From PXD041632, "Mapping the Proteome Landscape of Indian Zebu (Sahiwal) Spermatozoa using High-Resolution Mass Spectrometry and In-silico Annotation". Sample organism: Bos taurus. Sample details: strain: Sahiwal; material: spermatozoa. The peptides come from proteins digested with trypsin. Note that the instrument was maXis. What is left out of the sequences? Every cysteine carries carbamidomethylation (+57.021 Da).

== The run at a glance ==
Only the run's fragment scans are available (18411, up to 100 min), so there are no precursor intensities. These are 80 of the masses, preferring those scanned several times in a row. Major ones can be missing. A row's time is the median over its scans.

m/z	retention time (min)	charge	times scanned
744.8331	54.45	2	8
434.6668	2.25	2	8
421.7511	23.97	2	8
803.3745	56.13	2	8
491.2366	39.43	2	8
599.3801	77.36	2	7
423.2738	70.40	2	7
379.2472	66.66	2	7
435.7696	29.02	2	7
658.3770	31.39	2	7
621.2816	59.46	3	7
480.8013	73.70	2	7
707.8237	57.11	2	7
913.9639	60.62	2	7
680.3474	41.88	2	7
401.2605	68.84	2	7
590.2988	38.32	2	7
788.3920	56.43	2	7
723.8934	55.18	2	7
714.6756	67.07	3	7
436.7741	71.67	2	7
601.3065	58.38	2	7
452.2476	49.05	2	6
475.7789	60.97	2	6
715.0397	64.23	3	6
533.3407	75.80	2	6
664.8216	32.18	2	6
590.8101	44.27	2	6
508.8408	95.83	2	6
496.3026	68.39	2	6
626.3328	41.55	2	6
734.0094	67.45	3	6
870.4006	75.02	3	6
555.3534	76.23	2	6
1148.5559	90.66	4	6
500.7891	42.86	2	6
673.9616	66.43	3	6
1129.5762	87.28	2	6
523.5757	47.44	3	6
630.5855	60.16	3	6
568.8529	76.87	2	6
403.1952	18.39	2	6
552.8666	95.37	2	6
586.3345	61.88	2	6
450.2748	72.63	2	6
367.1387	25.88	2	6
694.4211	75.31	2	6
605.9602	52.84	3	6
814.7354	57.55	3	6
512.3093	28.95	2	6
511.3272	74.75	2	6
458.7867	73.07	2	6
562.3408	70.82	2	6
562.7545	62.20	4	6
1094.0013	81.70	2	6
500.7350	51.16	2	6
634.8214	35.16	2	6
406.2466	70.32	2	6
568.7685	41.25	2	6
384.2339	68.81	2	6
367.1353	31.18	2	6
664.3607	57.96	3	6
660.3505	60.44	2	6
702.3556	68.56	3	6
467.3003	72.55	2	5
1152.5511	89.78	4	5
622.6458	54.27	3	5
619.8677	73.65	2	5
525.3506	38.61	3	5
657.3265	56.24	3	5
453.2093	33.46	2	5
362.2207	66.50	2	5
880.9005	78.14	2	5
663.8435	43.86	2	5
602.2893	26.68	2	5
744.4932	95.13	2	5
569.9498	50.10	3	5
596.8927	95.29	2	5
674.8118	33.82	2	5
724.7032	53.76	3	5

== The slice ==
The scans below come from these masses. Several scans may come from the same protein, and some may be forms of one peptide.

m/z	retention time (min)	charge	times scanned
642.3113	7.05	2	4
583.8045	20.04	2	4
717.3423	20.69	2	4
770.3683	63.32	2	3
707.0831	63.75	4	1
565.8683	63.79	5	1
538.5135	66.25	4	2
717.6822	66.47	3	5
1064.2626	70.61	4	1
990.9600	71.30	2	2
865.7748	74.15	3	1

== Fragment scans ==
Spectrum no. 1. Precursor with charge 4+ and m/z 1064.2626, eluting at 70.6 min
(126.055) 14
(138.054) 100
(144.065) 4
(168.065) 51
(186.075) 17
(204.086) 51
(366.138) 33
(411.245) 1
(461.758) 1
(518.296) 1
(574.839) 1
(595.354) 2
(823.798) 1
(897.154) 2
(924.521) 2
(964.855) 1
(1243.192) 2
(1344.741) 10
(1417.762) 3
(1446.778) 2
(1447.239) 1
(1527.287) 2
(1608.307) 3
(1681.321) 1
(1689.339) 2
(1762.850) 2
Assignment: LLRPDQQAIILAN[Glycan:HexNAc4Hex5Fuc1]DSAILEVHR (confidence 90%)
From: Sperm acrosome membrane-associated protein 1 (SPACA1, Q2YDG7)
Assigned peaks: HexNAc fragment oxonium 138.054; HexNAc fragment oxonium 144.065; HexNAc-2H2O oxonium 168.065; HexNAc-H2O oxonium 186.075; HexNAc oxonium 204.086; HexHexNAc oxonium 366.138; y3 411.245; b8^2 461.758; b9^2 518.296; b10^2 574.839; b5 595.354; y8 924.521; Y0^2 1243.192; Y1^2 1344.741; Y1+Fuc^2 1417.762; Y3^2 1527.287; Y4^2 1608.307; Y5^2 1689.339

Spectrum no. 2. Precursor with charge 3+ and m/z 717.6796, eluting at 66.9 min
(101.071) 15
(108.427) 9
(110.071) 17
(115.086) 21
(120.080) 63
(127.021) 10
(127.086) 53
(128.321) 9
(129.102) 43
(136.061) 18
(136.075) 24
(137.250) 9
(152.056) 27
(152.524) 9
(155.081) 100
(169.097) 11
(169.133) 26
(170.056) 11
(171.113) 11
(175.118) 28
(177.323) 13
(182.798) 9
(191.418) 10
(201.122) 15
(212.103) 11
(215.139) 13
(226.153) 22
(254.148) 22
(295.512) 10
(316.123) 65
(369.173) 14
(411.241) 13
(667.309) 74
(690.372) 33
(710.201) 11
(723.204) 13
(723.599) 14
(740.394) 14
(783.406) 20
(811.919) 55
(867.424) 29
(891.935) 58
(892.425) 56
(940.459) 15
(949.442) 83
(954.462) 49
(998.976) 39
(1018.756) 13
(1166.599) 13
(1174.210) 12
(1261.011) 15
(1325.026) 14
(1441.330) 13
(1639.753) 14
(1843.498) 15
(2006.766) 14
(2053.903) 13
Assignment: GPVDCGWGRPISESLEHVR (confidence 99%)
From: Sperm acrosome membrane-associated protein 1 (SPACA1, Q2YDG7)
Assigned peaks: Imm-H 110.071; a2 127.086; b2 155.081; y1 175.118; internal IS 201.122; a3 226.153; b3 254.148; b4 369.173; y3 411.241; y12^2 690.372; y6 740.394; y13^2 783.406; y14^2 811.919; y15^2 891.935; y16-H2O^2 940.459; y16^2 949.442; y17^2 998.976; y10 1166.599

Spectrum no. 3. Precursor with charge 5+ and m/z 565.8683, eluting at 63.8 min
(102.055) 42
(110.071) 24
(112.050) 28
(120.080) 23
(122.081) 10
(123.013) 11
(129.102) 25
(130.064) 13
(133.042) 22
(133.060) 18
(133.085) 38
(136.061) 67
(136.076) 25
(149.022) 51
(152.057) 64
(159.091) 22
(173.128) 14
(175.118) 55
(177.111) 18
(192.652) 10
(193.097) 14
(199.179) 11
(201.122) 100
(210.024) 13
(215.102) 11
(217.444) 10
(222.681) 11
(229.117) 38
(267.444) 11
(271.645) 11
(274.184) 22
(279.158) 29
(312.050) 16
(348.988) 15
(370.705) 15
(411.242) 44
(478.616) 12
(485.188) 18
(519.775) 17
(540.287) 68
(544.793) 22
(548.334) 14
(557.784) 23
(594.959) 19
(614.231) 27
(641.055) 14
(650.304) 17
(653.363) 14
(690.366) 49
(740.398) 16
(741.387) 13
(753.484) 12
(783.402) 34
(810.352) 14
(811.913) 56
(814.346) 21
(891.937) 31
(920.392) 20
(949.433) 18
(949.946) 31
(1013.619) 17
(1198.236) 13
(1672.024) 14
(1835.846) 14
Assignment: VEECRGPVDCGWGRPISESLEHVR selected as M+1 (confidence 90%)
From: Sperm acrosome membrane-associated protein 1 (SPACA1, Q2YDG7)
Assigned peaks: Imm-E 102.055; Imm-H 110.071; Imm-C(cam) 133.042; Imm-W 159.091; y1 175.118; a2 201.122; b2 229.117; y2 274.184; y6^2 370.705; y3 411.242; y4 540.287; y15^3 594.959; y5 653.363; y12^2 690.366; y6 740.398; y13^2 783.402; b7-H2O 810.352; y14^2 811.913; y15^2 891.937; y16^2 949.433

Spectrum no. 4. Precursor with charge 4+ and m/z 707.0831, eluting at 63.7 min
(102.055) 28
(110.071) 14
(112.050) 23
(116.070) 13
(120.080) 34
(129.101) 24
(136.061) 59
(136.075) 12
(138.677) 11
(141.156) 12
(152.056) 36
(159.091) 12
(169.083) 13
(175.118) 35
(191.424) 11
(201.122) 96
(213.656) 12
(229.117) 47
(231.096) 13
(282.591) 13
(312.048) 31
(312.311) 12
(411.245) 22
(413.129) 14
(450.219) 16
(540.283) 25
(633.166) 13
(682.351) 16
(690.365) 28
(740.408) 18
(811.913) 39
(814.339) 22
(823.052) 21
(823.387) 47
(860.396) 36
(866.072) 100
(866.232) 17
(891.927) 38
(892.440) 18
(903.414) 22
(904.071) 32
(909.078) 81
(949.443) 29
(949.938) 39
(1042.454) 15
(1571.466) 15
Assignment: VEECRGPVDCGWGRPISESLEHVR selected as M+1 (confidence 90%)
From: Sperm acrosome membrane-associated protein 1 (SPACA1, Q2YDG7)
Assigned peaks: Imm-E 102.055; Imm-H 110.071; Imm-W 159.091; y1 175.118; a2 201.122; b2 229.117; y3 411.245; y4 540.283; y12^2 690.365; y6 740.408; y14^2 811.913; y21^3 823.052; y21^3+i 823.387; y22^3 866.072; y15^2 891.927; y23^3 909.078; y16^2 949.443; y16^2+i 949.938; b9 1042.454

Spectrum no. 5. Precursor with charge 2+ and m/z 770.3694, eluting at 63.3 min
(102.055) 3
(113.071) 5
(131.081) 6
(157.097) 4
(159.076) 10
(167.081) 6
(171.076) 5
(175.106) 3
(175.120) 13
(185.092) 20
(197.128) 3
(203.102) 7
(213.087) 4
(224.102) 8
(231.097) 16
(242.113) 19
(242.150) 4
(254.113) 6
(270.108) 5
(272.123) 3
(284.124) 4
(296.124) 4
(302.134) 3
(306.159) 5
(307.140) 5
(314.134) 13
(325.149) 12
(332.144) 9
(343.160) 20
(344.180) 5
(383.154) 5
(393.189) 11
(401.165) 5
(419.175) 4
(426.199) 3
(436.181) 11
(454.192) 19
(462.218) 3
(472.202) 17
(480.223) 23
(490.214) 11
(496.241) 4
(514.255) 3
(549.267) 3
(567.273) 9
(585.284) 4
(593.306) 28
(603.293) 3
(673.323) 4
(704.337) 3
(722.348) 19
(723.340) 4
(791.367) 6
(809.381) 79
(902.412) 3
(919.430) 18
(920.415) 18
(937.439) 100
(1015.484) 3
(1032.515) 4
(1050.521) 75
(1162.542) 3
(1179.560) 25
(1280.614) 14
Assignment: ASTTEIQSELSSMR (confidence 99%)
From: Sperm acrosome membrane-associated protein 1 (SPACA1, Q2YDG7)
Assigned peaks: Imm-E 102.055; a2 131.081; b2 159.076; internal TT-CO 175.106; y1 175.120; internal TT-H2O 185.092; internal TT 203.102; internal TE-H2O 213.087; internal TE 231.097; b3-H2O 242.113; internal IQ 242.150; y2 306.159; internal TTE-H2O 314.134; internal TTE 332.144; b4-H2O 343.160; internal TEI 344.180; y3 393.189; internal STTE 419.175; a5 462.218; b5-H2O 472.202; y4 480.223; b5 490.214; b6-H2O 585.284; y5 593.306; b6 603.293; y6-H2O 704.337; y6 722.348; y7-H2O 791.367; y7 809.381; y8-H2O 919.430; y8-NH3 920.415; y8 937.439; y9-H2O 1032.515; y9 1050.521; y10-NH3 1162.542; y10 1179.560; y11 1280.614

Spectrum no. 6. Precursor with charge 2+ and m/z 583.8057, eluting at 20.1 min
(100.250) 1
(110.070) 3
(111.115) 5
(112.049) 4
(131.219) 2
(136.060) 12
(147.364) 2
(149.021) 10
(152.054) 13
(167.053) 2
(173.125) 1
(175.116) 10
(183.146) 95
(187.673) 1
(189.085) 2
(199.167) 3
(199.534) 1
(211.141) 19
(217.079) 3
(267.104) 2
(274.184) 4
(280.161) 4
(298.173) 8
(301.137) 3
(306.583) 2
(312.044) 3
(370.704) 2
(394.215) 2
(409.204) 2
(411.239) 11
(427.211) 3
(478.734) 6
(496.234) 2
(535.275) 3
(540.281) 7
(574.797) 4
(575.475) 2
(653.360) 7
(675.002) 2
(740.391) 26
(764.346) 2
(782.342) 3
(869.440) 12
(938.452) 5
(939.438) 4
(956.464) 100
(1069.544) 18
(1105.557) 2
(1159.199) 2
Against scan 2, the neutral mass is about 984.42 Da lighter. Shared peaks include that scan's y1, y3 and y6.
Assignment: PISESLEHVR (confidence 99%)
From: Sperm acrosome membrane-associated protein 1 (SPACA1, Q2YDG7)
Assigned peaks: Imm-H 110.070; y1 175.116; a2 183.146; internal SE-CO 189.085; b2 211.141; internal SE 217.079; internal EH 267.104; y2 274.184; b3-H2O 280.161; b3 298.173; y6^2 370.704; y3-NH3 394.215; b4-H2O 409.204; y3 411.239; b4 427.211; y8^2 478.734; b5-H2O 496.234; y9^2 535.275; y4 540.281; precursor-H2O^2 574.797; y5 653.360; y6 740.391; y7 869.440; y8-H2O 938.452; y8-NH3 939.438; y8 956.464; y9 1069.544

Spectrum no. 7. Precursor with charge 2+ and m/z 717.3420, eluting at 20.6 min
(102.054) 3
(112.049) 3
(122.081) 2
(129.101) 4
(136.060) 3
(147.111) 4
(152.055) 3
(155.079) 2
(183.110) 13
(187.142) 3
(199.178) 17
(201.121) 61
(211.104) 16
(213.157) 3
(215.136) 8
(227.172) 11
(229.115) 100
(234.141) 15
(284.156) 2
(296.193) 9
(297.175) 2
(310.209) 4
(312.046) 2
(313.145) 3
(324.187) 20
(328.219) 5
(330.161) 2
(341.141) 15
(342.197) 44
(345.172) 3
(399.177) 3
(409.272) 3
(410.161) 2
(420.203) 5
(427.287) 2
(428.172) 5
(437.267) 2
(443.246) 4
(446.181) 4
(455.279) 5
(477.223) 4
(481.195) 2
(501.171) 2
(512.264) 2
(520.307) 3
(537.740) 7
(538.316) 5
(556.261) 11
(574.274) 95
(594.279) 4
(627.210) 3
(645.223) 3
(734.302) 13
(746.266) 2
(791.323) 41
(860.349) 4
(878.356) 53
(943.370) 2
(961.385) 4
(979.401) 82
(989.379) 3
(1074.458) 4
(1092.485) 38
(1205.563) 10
Assignment: EVILTSGCPGGESK (confidence 99%)
From: Sperm acrosome membrane-associated protein 1 (SPACA1, Q2YDG7)
Assigned peaks: a1 102.054; y1-H2O 129.101; y1 147.111; internal PG 155.079; internal LT-CO 187.142; internal IL-CO 199.178; a2 201.121; b2-H2O 211.104; internal VI 213.157; internal LT 215.136; internal IL 227.172; b2 229.115; y2 234.141; internal ILT-H2O 310.209; b3-H2O 324.187; internal ILT 328.219; internal PGGE 341.141; b3 342.197; y3-H2O 345.172; y4 420.203; a4 427.287; internal PGGES 428.172; b4-H2O 437.267; b4 455.279; y5 477.223; y10-H2O^2 481.195; y11-H2O^2 537.740; b5-H2O 538.316; y6-H2O 556.261; y6 574.274; y12-H2O^2 594.279; y7 734.302; y8 791.323; y9-H2O 860.349; y9 878.356; y10-H2O 961.385; y10 979.401; y11 1092.485; y12 1205.563

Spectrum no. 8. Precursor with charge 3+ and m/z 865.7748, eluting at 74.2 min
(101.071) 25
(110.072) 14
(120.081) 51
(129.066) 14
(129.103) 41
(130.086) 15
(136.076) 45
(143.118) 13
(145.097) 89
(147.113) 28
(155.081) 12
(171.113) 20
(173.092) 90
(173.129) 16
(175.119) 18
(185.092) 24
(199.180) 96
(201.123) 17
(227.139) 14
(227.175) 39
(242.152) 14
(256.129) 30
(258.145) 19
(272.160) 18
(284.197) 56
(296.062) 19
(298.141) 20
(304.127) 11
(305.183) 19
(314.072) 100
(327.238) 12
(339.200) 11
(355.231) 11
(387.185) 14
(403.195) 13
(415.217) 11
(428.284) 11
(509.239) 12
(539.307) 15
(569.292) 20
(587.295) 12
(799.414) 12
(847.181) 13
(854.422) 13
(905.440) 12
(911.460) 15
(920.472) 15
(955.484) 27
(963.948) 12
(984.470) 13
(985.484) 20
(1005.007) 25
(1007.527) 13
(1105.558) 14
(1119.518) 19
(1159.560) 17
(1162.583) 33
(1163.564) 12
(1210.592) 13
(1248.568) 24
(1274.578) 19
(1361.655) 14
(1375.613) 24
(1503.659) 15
Assignment: TAVDSLVAYSVKIETNENNLESAK (confidence 90%)
From: Cytoskeleton associated protein 4 (CKAP4, F1ME65)
Assigned peaks: y1-H2O 129.103; y1-NH3 130.086; Imm-Y 136.076; a2 145.097; y1 147.113; b2-H2O 155.081; b2 173.092; y2-NH3 201.123; b3 272.160; internal LVA 284.197; y3 305.183; b4 387.185; internal VDSL 415.217; internal SVKI 428.284; b6-H2O 569.292; b6 587.295; b9 920.472; y17^2 955.484; y18^2 1005.007; y10 1119.518; y21^2 1162.583; y11 1248.568; y12 1361.655

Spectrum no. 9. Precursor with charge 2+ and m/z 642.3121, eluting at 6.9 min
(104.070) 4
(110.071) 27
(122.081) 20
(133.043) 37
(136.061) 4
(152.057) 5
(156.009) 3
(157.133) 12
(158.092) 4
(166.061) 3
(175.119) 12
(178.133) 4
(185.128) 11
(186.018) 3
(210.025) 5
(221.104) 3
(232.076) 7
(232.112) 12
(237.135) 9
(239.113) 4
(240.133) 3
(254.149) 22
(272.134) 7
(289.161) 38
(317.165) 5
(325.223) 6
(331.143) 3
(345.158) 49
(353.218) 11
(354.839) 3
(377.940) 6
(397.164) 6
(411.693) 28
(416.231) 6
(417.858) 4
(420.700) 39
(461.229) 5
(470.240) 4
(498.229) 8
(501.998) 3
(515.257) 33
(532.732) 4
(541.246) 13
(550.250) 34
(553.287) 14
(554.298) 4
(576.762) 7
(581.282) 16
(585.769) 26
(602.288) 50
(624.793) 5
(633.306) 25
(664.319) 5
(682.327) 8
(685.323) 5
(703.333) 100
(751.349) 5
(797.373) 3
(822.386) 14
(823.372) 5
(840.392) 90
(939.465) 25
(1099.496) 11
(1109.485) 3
Assignment: LACVHTSPENR (confidence 99%)
From: Sperm acrosome membrane-associated protein 1 (SPACA1, Q2YDG7)
Assigned peaks: Imm-H 110.071; Imm-C(cam) 133.043; a2 157.133; y1-NH3 158.092; y1 175.119; b2 185.128; internal HT-H2O 221.104; internal AC 232.076; internal VH 237.135; internal HT 239.113; y2-NH3 272.134; y2 289.161; a3 317.165; internal ACV 331.143; b3 345.158; internal CVH 397.164; y7-H2O^2 411.693; y7^2 420.700; y8-H2O^2 461.229; y8^2 470.240; b9^2 498.229; y4 515.257; y9-H2O^2 541.246; y9^2 550.250; a5 553.287; y10-H2O^2 576.762; b5 581.282; y10^2 585.769; y5 602.288; precursor-H2O^2 633.306; b6-H2O 664.319; b6 682.327; y6-H2O 685.323; y6 703.333; b7-H2O 751.349; y7-H2O 822.386; y7-NH3 823.372; y7 840.392; y8 939.465; y9 1099.496

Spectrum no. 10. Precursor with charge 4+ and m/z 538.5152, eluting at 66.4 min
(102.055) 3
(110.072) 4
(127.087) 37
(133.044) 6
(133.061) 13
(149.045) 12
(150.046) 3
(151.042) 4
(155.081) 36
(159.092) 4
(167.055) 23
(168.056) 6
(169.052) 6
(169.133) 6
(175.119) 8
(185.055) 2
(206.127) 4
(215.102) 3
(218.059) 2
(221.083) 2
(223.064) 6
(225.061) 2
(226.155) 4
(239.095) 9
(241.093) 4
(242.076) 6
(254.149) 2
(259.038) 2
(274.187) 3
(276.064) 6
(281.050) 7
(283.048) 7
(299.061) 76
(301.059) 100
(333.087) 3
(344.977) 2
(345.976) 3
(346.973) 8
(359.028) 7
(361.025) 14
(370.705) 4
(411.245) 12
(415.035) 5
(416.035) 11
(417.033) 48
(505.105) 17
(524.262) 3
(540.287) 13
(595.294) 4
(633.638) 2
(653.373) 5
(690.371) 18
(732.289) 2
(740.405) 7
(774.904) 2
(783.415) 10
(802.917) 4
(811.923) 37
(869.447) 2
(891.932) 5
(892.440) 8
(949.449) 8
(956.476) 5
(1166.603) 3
The same neutral mass as scan 2, in a different charge state. Recurring here: that scan's y3, y6, y10, y12^2, y13^2, y14^2, y15^2 and y16^2.
Assignment: GPVDCGWGRPISESLEHVR (confidence 99%)
From: Sperm acrosome membrane-associated protein 1 (SPACA1, Q2YDG7)
Assigned peaks: Imm-E 102.055; Imm-H 110.072; a2 127.087; Imm-C(cam) 133.044; b2 155.081; Imm-W 159.092; y1 175.119; y3^2 206.127; a3 226.155; b3 254.149; y2 274.187; internal DCG 333.087; y6^2 370.705; y3 411.245; y18^4 524.262; y4 540.287; y5 653.373; y12^2 690.371; y6 740.405; y13-NH3^2 774.904; y13^2 783.415; y14-H2O^2 802.917; y14^2 811.923; y7 869.447; y15^2 891.932; y15^2+i 892.440; y16^2 949.449; y8 956.476; y10 1166.603

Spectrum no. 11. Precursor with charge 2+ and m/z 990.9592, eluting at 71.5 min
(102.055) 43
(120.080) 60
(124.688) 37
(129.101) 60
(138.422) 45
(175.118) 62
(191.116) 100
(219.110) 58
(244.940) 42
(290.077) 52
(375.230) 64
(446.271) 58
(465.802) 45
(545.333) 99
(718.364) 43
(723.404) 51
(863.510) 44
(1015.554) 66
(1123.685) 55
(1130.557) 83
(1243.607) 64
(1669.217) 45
Assignment: AFECETLDNNEIVASIR (confidence 90%)
From: Sperm acrosome membrane-associated protein 1 (SPACA1, Q2YDG7)
Assigned peaks: Imm-E 102.055; Imm-F 120.080; y1 175.118; a2 191.116; b2 219.110; internal EC 290.077; y3 375.230; y4 446.271; y5 545.333; y9 1015.554; y10 1130.557

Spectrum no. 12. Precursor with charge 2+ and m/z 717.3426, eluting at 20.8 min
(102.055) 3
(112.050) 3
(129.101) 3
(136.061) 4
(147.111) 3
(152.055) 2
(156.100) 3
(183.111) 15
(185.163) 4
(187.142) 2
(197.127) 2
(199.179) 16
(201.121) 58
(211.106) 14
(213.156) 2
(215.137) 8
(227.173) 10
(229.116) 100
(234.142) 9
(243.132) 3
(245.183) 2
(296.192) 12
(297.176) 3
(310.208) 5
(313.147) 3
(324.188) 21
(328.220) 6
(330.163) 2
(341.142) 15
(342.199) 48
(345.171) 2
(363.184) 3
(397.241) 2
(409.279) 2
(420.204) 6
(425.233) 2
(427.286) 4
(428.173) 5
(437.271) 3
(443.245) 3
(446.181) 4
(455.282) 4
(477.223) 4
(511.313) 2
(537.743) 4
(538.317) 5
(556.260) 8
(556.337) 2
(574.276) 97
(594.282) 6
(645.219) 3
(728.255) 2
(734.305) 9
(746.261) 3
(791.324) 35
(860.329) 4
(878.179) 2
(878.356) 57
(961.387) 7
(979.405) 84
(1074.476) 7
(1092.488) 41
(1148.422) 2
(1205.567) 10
Same precursor as scan 7 and at about the same time. The peaks in common include scan 7's y5, y6, y7, y8, y9, y10, y11 and y12.
Assignment: EVILTSGCPGGESK (confidence 99%)
From: Sperm acrosome membrane-associated protein 1 (SPACA1, Q2YDG7)
Assigned peaks: a1 102.055; y1-H2O 129.101; y1 147.111; internal VI-CO 185.163; internal LT-CO 187.142; internal LT-H2O 197.127; internal IL-CO 199.179; a2 201.121; b2-H2O 211.106; internal VI 213.156; internal LT 215.137; internal IL 227.173; b2 229.116; y2 234.142; internal ILT-H2O 310.208; b3-H2O 324.188; internal ILT 328.220; internal PGGE 341.142; b3 342.199; y3-H2O 345.171; y3 363.184; y4 420.204; a4 427.286; internal PGGES 428.173; b4-H2O 437.271; b4 455.282; y5 477.223; y11-H2O^2 537.743; b5-H2O 538.317; y6 574.276; y12-H2O^2 594.282; y7 734.305; y8 791.324; y9 878.356; y10-H2O 961.387; y10 979.405; y11-H2O 1074.476; y11 1092.488; y12 1205.567

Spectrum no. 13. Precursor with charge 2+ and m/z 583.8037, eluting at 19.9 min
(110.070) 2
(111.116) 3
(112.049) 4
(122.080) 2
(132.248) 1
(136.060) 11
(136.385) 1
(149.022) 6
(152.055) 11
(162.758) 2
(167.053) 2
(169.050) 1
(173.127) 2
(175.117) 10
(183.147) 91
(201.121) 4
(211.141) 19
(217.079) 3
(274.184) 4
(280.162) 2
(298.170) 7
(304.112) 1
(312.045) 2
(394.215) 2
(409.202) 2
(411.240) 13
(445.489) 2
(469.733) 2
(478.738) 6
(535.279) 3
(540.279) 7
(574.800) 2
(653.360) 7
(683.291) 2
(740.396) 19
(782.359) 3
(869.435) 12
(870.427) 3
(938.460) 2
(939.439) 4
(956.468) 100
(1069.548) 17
Same precursor as scan 6 and at about the same time. Recurring here: that scan's y4, y5, y6, y7, y8, y8^2, y9 and y9^2.
Assignment: PISESLEHVR (confidence 99%)
From: Sperm acrosome membrane-associated protein 1 (SPACA1, Q2YDG7)
Assigned peaks: Imm-H 110.070; internal IS-CO 173.127; y1 175.117; a2 183.147; internal IS 201.121; b2 211.141; internal SE 217.079; y2 274.184; b3-H2O 280.162; b3 298.170; internal SES 304.112; y3-NH3 394.215; b4-H2O 409.202; y3 411.240; y8-H2O^2 469.733; y8^2 478.738; y9^2 535.279; y4 540.279; precursor-H2O^2 574.800; y5 653.360; y6 740.396; y7 869.435; y8-H2O 938.460; y8-NH3 939.439; y8 956.468; y9 1069.548

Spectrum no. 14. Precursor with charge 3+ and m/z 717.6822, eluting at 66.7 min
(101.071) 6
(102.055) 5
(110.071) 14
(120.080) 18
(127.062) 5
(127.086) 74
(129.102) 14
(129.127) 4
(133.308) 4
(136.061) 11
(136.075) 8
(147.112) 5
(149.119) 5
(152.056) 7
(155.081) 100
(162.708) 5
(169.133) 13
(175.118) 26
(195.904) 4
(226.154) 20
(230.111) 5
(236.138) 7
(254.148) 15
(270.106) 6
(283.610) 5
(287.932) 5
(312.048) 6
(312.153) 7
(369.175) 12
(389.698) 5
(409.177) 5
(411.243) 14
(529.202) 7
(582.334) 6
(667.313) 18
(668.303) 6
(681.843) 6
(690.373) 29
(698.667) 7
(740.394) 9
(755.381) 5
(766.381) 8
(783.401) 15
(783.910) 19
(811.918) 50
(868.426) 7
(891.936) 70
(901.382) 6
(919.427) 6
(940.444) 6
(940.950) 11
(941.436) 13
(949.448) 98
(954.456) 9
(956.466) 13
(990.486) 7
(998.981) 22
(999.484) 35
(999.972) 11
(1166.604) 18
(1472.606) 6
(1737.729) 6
Same neutral mass as scan 10, at another charge and at about the same time. Recurring here: that scan's y6, y8, y10, y12^2, y13^2, y14^2, y15^2 and y16^2.
Assignment: GPVDCGWGRPISESLEHVR (confidence 99%)
From: Sperm acrosome membrane-associated protein 1 (SPACA1, Q2YDG7)
Assigned peaks: Imm-E 102.055; Imm-H 110.071; a2 127.086; b2 155.081; y1 175.118; a3 226.154; b3-H2O 236.138; b3 254.148; internal PVD 312.153; b4 369.175; y3 411.243; b5 529.202; y12^2 690.373; y6 740.394; y13^2 783.401; y13^2+i 783.910; y14^2 811.918; y15^2 891.936; y16-H2O^2 940.444; y16-H2O^2+i 940.950; y16^2 949.448; y8 956.466; y17^2 998.981; y17^2+i 999.484; y10 1166.604

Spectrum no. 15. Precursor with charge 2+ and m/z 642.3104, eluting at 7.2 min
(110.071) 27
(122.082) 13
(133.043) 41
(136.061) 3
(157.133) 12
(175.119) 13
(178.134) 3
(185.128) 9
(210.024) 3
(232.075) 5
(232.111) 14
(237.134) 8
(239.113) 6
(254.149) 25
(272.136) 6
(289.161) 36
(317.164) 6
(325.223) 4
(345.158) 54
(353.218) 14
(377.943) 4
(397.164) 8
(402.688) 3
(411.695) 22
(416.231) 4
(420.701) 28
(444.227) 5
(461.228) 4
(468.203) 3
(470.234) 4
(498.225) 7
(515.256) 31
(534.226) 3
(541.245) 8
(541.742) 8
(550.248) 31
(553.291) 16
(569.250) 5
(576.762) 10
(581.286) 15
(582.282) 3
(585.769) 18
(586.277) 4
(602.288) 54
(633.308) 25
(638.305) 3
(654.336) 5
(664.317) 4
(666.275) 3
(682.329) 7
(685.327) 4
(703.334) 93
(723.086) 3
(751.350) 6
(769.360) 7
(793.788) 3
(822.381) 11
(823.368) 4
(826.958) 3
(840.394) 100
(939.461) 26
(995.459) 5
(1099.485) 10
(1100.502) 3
Same precursor as scan 9 and at about the same time. Recurring here: scan 9's y6, y7, y7^2, y8, y8^2, y9, y9^2 and y10^2.
Assignment: LACVHTSPENR (confidence 99%)
From: Sperm acrosome membrane-associated protein 1 (SPACA1, Q2YDG7)
Assigned peaks: Imm-H 110.071; Imm-C(cam) 133.043; a2 157.133; y1 175.119; b2 185.128; internal AC 232.075; internal VH 237.134; internal HT 239.113; y2-NH3 272.136; y2 289.161; a3 317.164; b3 345.158; internal CVH 397.164; y7-H2O^2 411.695; a4 416.231; y7^2 420.701; b4 444.227; y8-H2O^2 461.228; internal ACVH 468.203; y8^2 470.234; y4 515.256; y9-H2O^2 541.245; y9-NH3^2 541.742; y9^2 550.248; a5 553.291; y10-H2O^2 576.762; b5 581.286; y10^2 585.769; y5 602.288; precursor-H2O^2 633.308; a6 654.336; b6-H2O 664.317; b6 682.329; y6-H2O 685.327; y6 703.334; b7-H2O 751.350; b7 769.360; y7-H2O 822.381; y7-NH3 823.368; y7 840.394; y8 939.461; b9 995.459; y9 1099.485

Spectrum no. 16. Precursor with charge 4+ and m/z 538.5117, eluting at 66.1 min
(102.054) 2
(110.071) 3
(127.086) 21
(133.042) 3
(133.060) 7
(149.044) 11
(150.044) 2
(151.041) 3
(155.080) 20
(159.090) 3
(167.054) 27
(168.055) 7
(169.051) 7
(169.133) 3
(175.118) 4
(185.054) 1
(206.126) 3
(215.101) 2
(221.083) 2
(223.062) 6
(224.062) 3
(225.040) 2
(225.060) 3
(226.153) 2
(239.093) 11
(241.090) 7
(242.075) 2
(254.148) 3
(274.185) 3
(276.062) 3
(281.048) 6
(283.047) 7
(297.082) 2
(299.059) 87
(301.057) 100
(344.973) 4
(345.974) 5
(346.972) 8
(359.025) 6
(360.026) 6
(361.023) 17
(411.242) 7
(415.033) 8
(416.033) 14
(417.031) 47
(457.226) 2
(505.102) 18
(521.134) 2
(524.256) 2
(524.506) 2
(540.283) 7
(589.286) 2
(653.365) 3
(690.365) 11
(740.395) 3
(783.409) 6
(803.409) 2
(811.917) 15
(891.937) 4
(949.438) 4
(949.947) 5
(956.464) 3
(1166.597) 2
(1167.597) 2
Same neutral mass as scan 2, in a different charge state. The peaks in common include that scan's y3, y6, y10, y12^2, y13^2, y14^2, y15^2 and y16^2.
Assignment: GPVDCGWGRPISESLEHVR (confidence 99%)
From: Sperm acrosome membrane-associated protein 1 (SPACA1, Q2YDG7)
Assigned peaks: Imm-E 102.054; Imm-H 110.071; a2 127.086; Imm-C(cam) 133.042; b2 155.080; Imm-W 159.090; y1 175.118; y3^2 206.126; a3 226.153; b3 254.148; y2 274.185; y3 411.242; internal GWGR 457.226; y18^4 524.256; y18^4+i 524.506; y4 540.283; b11-H2O^2 589.286; y5 653.365; y12^2 690.365; y6 740.395; y13^2 783.409; y14-NH3^2 803.409; y14^2 811.917; y15^2 891.937; y16^2 949.438; y16^2+i 949.947; y8 956.464; y10 1166.597; y10+i 1167.597

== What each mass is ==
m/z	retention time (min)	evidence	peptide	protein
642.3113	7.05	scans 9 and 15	LACVHTSPENR	SPACA1
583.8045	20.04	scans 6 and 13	PISESLEHVR	SPACA1
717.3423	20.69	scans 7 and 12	EVILTSGCPGGESK	SPACA1
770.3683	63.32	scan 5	ASTTEIQSELSSMR	SPACA1
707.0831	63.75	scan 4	VEECRGPVDCGWGRPISESLEHVR selected as M+1	SPACA1
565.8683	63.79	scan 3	VEECRGPVDCGWGRPISESLEHVR selected as M+1	SPACA1
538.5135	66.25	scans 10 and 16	GPVDCGWGRPISESLEHVR	SPACA1
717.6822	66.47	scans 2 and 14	GPVDCGWGRPISESLEHVR	SPACA1
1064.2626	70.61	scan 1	LLRPDQQAIILAN[Glycan:HexNAc4Hex5Fuc1]DSAILEVHR	SPACA1
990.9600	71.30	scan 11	AFECETLDNNEIVASIR	SPACA1
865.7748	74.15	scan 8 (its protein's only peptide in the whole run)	TAVDSLVAYSVKIETNENNLESAK	CKAP4 (rests on one peptide)

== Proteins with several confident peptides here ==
- Scans 1, 2, 3, 4, 5, 6, 7, 9, 10, 11, 12, 13, 14, 15 and 16: 8 peptides of Sperm acrosome membrane-associated protein 1 (SPACA1, Q2YDG7). These scans cover residues 79-92, 97-131, 138-159, 165-181 and 239-252 of its 279 residues.